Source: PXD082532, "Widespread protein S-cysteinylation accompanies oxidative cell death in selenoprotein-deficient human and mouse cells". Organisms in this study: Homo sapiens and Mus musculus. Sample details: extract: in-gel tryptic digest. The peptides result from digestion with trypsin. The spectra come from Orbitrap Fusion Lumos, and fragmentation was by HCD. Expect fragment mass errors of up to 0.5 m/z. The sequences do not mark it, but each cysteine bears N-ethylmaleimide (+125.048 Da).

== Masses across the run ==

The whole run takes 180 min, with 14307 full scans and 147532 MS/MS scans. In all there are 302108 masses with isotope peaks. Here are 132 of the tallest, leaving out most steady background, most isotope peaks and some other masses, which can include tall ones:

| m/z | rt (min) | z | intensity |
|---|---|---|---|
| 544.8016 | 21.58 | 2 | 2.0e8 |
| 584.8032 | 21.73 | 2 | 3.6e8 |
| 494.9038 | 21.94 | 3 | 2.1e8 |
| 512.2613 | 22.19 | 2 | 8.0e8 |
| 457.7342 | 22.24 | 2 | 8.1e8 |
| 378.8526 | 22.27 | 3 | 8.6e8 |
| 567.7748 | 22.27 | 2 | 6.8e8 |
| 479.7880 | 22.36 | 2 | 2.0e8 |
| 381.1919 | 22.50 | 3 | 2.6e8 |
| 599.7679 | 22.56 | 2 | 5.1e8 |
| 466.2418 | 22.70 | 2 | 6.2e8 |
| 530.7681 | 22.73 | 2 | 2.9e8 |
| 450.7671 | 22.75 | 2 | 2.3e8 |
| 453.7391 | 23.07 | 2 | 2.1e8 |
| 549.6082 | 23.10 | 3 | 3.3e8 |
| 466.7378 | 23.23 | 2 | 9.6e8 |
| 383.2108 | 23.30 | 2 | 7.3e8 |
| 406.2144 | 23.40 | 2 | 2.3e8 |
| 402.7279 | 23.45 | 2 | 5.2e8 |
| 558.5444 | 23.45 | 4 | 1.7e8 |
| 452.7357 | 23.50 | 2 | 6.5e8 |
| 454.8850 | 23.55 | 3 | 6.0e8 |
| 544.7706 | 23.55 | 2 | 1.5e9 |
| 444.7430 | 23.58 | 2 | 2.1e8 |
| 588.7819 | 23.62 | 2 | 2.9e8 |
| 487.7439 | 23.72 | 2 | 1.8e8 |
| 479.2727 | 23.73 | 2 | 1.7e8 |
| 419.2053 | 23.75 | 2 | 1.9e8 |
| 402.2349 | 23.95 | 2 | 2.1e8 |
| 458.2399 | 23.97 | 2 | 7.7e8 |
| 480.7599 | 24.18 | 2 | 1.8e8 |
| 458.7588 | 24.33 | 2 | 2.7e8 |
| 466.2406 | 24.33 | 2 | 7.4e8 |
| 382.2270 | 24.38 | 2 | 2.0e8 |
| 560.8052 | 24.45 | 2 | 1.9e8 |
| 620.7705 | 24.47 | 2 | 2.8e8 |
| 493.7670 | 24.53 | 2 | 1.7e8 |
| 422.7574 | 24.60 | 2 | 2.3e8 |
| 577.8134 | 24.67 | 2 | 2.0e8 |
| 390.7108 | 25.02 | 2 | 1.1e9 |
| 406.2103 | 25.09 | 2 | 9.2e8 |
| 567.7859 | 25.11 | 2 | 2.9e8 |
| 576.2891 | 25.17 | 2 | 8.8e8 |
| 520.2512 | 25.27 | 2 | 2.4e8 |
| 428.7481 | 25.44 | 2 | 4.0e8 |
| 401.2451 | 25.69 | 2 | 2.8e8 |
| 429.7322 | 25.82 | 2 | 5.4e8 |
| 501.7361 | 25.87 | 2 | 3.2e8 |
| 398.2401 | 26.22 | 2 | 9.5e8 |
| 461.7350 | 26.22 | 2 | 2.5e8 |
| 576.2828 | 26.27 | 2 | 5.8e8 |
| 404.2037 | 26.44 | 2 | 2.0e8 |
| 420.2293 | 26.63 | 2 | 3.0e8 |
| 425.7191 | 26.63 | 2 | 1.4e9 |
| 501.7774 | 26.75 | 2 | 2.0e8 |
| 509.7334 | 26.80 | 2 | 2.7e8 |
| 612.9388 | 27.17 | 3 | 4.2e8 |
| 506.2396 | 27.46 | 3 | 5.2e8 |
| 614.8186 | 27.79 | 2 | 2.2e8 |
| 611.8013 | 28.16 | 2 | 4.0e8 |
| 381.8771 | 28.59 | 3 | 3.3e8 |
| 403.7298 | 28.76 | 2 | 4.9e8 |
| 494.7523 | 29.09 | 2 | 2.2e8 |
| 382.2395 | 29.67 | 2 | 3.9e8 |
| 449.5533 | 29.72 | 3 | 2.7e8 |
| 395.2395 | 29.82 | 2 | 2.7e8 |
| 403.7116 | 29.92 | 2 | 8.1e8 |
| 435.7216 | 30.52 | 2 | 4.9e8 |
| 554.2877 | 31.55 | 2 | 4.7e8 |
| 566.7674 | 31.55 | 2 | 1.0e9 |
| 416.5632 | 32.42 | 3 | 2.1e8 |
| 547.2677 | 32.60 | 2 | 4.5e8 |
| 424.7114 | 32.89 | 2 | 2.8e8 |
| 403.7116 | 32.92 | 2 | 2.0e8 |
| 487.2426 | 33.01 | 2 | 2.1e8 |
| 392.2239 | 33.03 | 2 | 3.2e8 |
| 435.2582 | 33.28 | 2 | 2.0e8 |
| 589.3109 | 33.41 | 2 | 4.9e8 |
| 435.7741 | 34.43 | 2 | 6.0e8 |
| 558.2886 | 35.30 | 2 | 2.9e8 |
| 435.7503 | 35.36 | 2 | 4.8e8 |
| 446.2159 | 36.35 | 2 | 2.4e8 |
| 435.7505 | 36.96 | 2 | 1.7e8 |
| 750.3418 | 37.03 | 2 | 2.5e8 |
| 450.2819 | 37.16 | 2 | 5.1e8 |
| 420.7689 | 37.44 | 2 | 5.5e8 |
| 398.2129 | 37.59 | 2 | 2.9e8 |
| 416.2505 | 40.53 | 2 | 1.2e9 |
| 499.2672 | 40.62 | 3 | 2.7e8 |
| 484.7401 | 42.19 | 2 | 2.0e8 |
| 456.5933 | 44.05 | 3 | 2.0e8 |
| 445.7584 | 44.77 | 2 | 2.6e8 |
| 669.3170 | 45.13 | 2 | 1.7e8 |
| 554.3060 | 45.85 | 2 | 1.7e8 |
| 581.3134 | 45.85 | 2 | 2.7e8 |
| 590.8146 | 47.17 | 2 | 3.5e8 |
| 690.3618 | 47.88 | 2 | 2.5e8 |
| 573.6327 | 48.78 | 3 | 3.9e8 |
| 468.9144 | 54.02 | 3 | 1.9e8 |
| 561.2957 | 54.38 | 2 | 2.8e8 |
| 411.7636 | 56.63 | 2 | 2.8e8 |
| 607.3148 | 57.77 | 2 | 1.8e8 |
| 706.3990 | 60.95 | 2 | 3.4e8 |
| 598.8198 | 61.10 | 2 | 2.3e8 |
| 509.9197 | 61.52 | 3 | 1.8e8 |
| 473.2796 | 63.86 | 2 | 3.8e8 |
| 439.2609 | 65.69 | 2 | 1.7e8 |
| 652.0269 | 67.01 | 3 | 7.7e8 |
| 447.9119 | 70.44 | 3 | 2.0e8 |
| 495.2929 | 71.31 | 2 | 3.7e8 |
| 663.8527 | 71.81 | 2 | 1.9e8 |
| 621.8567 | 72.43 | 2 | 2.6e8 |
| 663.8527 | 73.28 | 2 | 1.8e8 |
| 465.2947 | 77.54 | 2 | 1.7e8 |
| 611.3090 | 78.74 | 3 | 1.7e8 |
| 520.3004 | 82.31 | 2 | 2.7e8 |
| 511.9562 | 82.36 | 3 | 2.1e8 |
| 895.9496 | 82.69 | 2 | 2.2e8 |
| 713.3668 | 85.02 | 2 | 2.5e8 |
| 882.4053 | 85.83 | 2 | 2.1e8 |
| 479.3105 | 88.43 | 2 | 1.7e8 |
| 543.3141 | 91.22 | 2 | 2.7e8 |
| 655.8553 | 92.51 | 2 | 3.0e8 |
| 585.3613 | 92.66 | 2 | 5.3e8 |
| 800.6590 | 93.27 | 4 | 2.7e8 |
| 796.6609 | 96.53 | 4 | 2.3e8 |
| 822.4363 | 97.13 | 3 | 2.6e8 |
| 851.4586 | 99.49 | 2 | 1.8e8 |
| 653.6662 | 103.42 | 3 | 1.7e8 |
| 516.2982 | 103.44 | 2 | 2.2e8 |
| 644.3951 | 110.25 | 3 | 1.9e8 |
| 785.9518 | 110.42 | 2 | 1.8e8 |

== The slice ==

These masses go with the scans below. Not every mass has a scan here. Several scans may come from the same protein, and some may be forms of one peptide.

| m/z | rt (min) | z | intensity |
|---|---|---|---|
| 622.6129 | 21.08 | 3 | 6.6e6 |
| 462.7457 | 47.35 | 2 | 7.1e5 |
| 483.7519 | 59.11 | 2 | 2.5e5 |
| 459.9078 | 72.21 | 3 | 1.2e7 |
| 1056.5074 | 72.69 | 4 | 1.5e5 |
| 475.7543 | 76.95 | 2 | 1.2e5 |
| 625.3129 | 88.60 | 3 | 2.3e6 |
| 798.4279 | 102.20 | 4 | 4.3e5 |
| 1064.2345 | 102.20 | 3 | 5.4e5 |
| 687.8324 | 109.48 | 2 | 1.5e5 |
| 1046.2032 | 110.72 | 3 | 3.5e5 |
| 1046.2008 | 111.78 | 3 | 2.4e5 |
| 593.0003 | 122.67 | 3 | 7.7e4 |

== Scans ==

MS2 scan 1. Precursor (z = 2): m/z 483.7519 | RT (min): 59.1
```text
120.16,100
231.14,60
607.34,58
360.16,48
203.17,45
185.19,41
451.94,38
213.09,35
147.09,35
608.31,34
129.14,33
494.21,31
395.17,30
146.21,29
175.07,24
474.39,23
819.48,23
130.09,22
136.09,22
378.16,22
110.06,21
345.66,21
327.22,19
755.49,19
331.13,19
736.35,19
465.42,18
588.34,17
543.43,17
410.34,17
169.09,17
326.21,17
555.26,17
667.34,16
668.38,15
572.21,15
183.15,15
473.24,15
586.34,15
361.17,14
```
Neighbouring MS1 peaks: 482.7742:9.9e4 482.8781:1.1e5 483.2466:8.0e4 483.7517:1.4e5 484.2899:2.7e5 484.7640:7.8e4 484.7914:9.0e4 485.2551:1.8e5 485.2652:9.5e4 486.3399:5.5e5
Best hit: no confident match

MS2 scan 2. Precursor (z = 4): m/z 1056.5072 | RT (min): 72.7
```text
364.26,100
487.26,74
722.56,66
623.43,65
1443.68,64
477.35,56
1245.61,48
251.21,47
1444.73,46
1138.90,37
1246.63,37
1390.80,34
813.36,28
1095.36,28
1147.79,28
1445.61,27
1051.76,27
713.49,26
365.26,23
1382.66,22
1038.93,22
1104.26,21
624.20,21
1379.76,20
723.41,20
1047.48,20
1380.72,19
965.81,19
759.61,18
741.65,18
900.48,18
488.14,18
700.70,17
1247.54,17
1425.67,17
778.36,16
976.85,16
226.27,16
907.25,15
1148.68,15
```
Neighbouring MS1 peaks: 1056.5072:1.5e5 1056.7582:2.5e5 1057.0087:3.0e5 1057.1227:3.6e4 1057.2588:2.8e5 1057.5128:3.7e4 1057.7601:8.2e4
Best hit: IHLLPDLLQQSHSSSTSSTSSSPSSSQPTPTM[Oxidation]SPQTPQDK
Reliability: 0.90
Protein: Isoform 6 of Mitogen-activated protein kinase kinase kinase kinase 4 (MAP4K4, O95819-6, Homo sapiens) (or a close relative)
Ion assignments:
- 364.26: b3
- 487.26: y4
- 722.56: y13(2+)
- 623.43: y11(2+)
- 1443.68: y13
- 477.35: b4
- 1245.61: y11
- 251.21: b2
- 1444.73: y13 isotope
- 1246.63: y11 isotope
- 1390.80: b27(2+)
- 813.36: y7
- 1147.79: b22(2+)
- 365.26: b3 isotope
- 1104.26: b21(2+)
- 1047.48: y9
- 900.48: y8
- 488.14: y4 isotope
- 1425.67: y13-H2O

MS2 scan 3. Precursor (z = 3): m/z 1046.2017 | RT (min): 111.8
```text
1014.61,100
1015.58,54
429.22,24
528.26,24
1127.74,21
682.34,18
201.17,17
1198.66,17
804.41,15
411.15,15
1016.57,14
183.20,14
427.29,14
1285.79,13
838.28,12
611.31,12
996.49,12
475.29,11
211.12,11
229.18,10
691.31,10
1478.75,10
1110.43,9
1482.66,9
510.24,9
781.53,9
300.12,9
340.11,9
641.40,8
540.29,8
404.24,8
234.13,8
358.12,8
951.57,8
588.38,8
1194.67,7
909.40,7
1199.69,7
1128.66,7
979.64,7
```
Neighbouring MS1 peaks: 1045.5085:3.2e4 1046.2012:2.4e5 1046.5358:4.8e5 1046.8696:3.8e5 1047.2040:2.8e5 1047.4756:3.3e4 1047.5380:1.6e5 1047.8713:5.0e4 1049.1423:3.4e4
Best hit: EVEAVIPDHCIFASNTSALPISEIAAVSK
Reliability: 0.99
Protein: Trifunctional enzyme subunit alpha, mitochondrial (HADHA, P40939, Homo sapiens)
Ion assignments:
- 1014.61: y10
- 1015.58: y10 isotope
- 429.22: b4
- 528.26: b5
- 1127.74: y11
- 201.17: a2
- 1198.66: y12
- 804.41: y8
- 411.15: b4-H2O
- 427.29: b8(2+)
- 1285.79: y13
- 996.49: b18-H2O(2+)
- 475.29: y5
- 211.12: b2-H2O
- 229.18: b2
- 1478.75: b12
- 1110.43: b20(2+)
- 510.24: b5-H2O
- 340.11: b3-H2O
- 641.40: b6
- 404.24: y4
- 234.13: y2
- 358.12: b3
- 588.38: y6
- 1199.69: y12 isotope
- 1128.66: y11 isotope

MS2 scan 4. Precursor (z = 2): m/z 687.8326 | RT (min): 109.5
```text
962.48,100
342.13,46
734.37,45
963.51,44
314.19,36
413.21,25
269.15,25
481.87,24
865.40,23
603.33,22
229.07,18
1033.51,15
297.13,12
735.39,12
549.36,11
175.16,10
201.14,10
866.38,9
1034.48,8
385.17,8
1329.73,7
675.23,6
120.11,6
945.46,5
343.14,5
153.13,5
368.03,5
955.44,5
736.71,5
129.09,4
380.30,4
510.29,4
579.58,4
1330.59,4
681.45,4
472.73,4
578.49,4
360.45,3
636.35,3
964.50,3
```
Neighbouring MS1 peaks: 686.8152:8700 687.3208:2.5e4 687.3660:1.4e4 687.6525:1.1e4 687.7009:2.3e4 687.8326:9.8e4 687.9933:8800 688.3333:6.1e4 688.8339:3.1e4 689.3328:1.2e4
Best hit: CLAPMMSEVIR
Reliability: 0.99
Protein: Trifunctional enzyme subunit alpha, mitochondrial (HADHA, P40939, Homo sapiens)
Ion assignments:
- 962.48: y8
- 342.13: b2
- 734.37: y6
- 963.51: y8 isotope
- 314.19: a2
- 413.21: b3
- 481.87: y8(2+)
- 865.40: y7
- 603.33: y5
- 1033.51: y9
- 735.39: y6 isotope
- 175.16: y1
- 201.14: a1
- 866.38: y7 isotope
- 1034.48: y9 isotope
- 385.17: a3
- 945.46: y8-NH3
- 510.29: b4
- 472.73: y8-H2O(2+)

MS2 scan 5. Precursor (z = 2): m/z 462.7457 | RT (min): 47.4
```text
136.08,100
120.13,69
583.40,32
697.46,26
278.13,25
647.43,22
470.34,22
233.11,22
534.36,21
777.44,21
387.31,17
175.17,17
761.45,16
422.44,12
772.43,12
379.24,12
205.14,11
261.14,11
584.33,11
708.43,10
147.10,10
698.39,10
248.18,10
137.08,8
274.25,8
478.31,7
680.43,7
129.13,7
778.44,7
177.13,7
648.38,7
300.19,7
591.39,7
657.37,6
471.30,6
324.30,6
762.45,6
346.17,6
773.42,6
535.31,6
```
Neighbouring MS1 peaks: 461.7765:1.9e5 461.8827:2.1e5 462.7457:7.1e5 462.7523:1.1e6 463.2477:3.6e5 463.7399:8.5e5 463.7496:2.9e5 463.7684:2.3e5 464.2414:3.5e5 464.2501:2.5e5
Best hit: FGELVMTK
Reliability: 0.99
Protein: Trifunctional enzyme subunit alpha, mitochondrial (HADHA, P40939, Homo sapiens)
Ion assignments:
- 777.44: y7
- 379.24: y3
- 205.14: b2
- 147.10: y1
- 248.18: y2
- 478.31: y4
- 129.13: y1-H2O
- 778.44: b7
- 177.13: a2
- 591.39: y5

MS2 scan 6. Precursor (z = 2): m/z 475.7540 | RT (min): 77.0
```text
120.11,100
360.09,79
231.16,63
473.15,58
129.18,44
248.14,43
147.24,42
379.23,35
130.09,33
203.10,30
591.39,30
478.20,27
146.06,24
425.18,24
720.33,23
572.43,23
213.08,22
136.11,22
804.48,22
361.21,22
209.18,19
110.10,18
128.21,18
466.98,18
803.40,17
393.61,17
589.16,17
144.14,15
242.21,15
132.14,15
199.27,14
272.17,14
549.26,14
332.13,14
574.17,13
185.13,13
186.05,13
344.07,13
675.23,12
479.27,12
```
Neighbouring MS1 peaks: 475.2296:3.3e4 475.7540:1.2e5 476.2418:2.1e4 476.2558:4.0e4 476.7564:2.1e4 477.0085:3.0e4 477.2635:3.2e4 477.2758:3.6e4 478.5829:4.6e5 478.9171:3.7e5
Relative to scan 5, this peptide measures about 26.02 Da heavier. Recurring here: that scan's y1, y2, y3, y4 and y5. Shifted by that mass: that scan's b2 to 231.16, b7 to 804.48.
Best hit: [Delta:H(2)C(2)]-FGELVMTK
Reliability: 0.90
Protein: Trifunctional enzyme subunit alpha, mitochondrial (HADHA, P40939, Homo sapiens)
Ion assignments:
- 120.11: immonium F
- 360.09: b3
- 231.16: b2
- 473.15: b4
- 129.18: y1-H2O
- 248.14: y2
- 147.24: y1
- 379.23: y3
- 203.10: a2
- 591.39: y5
- 478.20: y4
- 146.06: a1
- 720.33: y6
- 572.43: b5
- 213.08: b2-H2O
- 804.48: b7
- 361.21: b3 isotope
- 466.98: prec-H2O(2+)
- 332.13: a3
- 479.27: y4 isotope

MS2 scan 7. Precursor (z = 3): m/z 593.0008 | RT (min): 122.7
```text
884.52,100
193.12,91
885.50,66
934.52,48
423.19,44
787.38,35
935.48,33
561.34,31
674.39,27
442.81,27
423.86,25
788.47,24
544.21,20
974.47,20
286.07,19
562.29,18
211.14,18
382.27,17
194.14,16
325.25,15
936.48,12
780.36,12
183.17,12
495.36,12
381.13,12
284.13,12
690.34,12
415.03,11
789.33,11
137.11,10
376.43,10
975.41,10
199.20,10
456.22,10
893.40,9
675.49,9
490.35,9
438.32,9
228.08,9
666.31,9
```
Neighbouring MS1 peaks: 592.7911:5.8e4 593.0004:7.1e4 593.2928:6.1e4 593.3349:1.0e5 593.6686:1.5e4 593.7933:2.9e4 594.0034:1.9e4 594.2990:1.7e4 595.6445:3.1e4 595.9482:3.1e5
Best hit: [Acetyl]-EGGLGPLNIPLLADVTR
Reliability: 0.75
Runners-up: none of these (0.25)
Protein: Peroxiredoxin-2 (PRDX2, P32119, Homo sapiens), if the peptide is right
Ion assignments:
- 884.52: y8
- 885.50: y8 isotope
- 787.38: y7
- 561.34: y5
- 674.39: y6
- 442.81: y8(2+)
- 544.21: y5-NH3
- 286.07: b3
- 211.14: b2-H2O
- 780.36: b8
- 381.13: b4-H2O
- 690.34: y13(2+)
- 456.22: b5
- 893.40: b9
- 675.49: y6 isotope
- 490.35: y4 or y9-H2O(2+)
- 438.32: b9-H2O(2+) or b5-H2O
- 666.31: b7

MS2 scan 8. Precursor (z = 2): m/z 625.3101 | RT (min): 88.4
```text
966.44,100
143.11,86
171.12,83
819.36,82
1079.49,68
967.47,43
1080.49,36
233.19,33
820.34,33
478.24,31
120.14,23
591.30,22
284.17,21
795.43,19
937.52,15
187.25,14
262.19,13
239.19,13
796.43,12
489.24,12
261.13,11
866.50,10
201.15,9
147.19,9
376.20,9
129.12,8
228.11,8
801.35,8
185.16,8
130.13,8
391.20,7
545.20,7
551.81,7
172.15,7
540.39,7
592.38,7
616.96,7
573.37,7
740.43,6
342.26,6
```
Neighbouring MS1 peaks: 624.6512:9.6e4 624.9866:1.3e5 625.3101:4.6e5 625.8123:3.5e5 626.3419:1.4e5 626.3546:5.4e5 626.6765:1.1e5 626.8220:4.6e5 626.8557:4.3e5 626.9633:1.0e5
Best hit: AVLFCLSEDK
Reliability: 0.99
Protein: Cofilin-1 (CFL1, P23528, Homo sapiens)
Ion assignments:
- 966.44: y7
- 143.11: a2
- 171.12: b2
- 819.36: y6
- 1079.49: y8
- 967.47: y7 isotope
- 1080.49: y8 isotope
- 820.34: y6 isotope
- 478.24: y4
- 120.14: immonium F
- 591.30: y5
- 284.17: b3
- 262.19: y2
- 147.19: y1
- 129.12: y1-H2O
- 801.35: y6-H2O
- 391.20: y3
- 540.39: y8(2+)
- 592.38: y5 isotope
- 573.37: y5-H2O

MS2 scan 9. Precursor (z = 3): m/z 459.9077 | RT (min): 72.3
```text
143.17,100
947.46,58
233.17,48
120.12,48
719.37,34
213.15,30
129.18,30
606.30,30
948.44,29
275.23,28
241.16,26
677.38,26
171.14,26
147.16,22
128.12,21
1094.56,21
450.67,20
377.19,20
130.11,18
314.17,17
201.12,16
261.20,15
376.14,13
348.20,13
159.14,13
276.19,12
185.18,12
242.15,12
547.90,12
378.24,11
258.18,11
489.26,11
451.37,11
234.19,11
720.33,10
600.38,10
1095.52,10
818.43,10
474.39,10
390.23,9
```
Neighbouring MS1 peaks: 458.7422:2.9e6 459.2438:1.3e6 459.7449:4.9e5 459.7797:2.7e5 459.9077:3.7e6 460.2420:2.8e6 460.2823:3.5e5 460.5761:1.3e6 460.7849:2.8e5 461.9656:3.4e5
Against scan 8, this peptide measures about 128.10 Da heavier. The peaks in common include scan 8's b2 and y1. Moved by the same mass: scan 8's y2 to 390.23 (y3 here), y4 to 606.30 (y5 here), y5 to 719.37 (y6 here), y6 to 947.46 (y7 here), y7 to 1094.56 (y8 here).
Best hit: AVLFCLSEDKK
Reliability: 0.99
Protein: Cofilin-1 (CFL1, P23528, Homo sapiens)
Ion assignments:
- 143.17: a2
- 947.46: y7
- 120.12: immonium F
- 719.37: y6
- 606.30: y5
- 948.44: y7 isotope
- 275.23: y2
- 171.14: b2
- 147.16: y1
- 1094.56: y8
- 547.90: y8(2+)
- 258.18: y2-NH3
- 720.33: y6 isotope
- 1095.52: y8 isotope
- 474.39: y7(2+)
- 390.23: y3

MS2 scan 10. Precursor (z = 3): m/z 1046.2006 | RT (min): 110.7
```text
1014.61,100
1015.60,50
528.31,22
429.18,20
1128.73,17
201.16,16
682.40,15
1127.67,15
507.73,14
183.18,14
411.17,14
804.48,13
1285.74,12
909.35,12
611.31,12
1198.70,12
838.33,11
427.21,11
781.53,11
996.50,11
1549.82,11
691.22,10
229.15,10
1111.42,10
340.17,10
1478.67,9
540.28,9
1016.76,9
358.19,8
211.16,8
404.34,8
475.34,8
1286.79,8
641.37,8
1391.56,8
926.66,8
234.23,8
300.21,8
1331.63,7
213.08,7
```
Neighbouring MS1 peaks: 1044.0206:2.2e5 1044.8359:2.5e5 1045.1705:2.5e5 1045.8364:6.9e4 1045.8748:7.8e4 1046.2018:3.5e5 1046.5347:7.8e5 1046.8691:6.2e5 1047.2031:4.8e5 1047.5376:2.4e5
The same precursor as scan 3. The peaks in common include scan 3's y2, y4, y5, y8, y10, y11, y12 and y13.
Best hit: EVEAVIPDHCIFASNTSALPISEIAAVSK
Reliability: 0.99
Protein: Trifunctional enzyme subunit alpha, mitochondrial (HADHA, P40939, Homo sapiens)
Ion assignments:
- 1014.61: y10
- 1015.60: y10 isotope
- 528.31: b5
- 429.18: b4
- 201.16: a2
- 1127.67: y11
- 507.73: y10(2+)
- 411.17: b4-H2O
- 804.48: y8
- 1285.74: y13
- 1198.70: y12
- 427.21: b8(2+)
- 996.50: b18-H2O(2+) or y10-H2O
- 1549.82: b13
- 229.15: b2
- 340.17: b3-H2O
- 1478.67: b12
- 358.19: b3
- 211.16: b2-H2O
- 404.34: y4
- 475.34: y5
- 1286.79: y13 isotope
- 641.37: b6
- 926.66: b16(2+)
- 234.23: y2
- 1331.63: b11

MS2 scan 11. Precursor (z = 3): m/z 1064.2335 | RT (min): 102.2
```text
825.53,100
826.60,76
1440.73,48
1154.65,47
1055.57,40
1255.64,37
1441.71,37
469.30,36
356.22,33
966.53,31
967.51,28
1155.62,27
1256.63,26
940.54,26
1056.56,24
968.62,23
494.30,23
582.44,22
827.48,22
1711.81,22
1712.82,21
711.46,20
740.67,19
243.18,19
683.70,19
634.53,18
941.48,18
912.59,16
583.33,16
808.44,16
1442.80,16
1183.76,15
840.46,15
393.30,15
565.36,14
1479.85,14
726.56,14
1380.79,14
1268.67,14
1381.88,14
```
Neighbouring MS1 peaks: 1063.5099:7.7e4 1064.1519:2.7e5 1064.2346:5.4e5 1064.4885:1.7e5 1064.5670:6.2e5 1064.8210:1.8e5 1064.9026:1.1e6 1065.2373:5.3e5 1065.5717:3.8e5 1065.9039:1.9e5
Best hit: KNIILEEGKEILVGDVGQTVDDPYATFVK
Reliability: 0.99
Protein: Cofilin-1 (CFL1, P23528, Homo sapiens)
Ion assignments:
- 825.53: y7
- 1440.73: y13
- 1154.65: y10 or b10
- 1055.57: y9
- 1255.64: y11
- 1441.71: y13 isotope
- 469.30: b4
- 356.22: b3
- 1256.63: y11 isotope
- 940.54: y8
- 1056.56: y9 isotope
- 494.30: y4
- 582.44: b5
- 1711.81: y16
- 1712.82: y16 isotope
- 711.46: b6
- 740.67: b13(2+)
- 243.18: b2
- 634.53: b11(2+)
- 941.48: y8 isotope
- 808.44: y7-NH3
- 1183.76: b22(2+)
- 840.46: b7
- 393.30: y3
- 565.36: y5
- 1479.85: b13
- 1380.79: b12
- 1381.88: b12 isotope

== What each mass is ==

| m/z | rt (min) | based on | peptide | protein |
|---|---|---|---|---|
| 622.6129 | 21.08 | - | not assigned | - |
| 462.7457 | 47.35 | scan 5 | FGELVMTK | HADHA |
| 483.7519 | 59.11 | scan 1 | not assigned | - |
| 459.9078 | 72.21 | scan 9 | AVLFCLSEDKK | CFL1 |
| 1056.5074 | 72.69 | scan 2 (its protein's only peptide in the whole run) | IHLLPDLLQQSHSSSTSSTSSSPSSSQPTPTM[Oxidation]SPQTPQDK | MAP4K4 (or a close relative) (rests on one peptide) |
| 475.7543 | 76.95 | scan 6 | [Delta:H(2)C(2)]-FGELVMTK | HADHA |
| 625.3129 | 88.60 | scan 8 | AVLFCLSEDK | CFL1 |
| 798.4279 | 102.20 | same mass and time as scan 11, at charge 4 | KNIILEEGKEILVGDVGQTVDDPYATFVK | CFL1 |
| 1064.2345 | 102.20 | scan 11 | KNIILEEGKEILVGDVGQTVDDPYATFVK | CFL1 |
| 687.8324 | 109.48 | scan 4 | CLAPMMSEVIR | HADHA |
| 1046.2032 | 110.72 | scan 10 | EVEAVIPDHCIFASNTSALPISEIAAVSK | HADHA |
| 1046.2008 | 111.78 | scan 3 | EVEAVIPDHCIFASNTSALPISEIAAVSK | HADHA |
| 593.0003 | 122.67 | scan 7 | [Acetyl]-EGGLGPLNIPLLADVTR (uncertain) | PRDX2, if the peptide is right |

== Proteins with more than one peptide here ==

- Scans 3, 4, 5, 6 and 10: 3 peptides of Trifunctional enzyme subunit alpha, mitochondrial (HADHA, P40939, Homo sapiens). These scans cover residues 327-334, 461-489 and 550-560 of its 763 residues.
- Scans 8, 9 and 11: 3 peptides of Cofilin-1 (CFL1, P23528, Homo sapiens). These scans cover residues 35-73 of its 166 residues.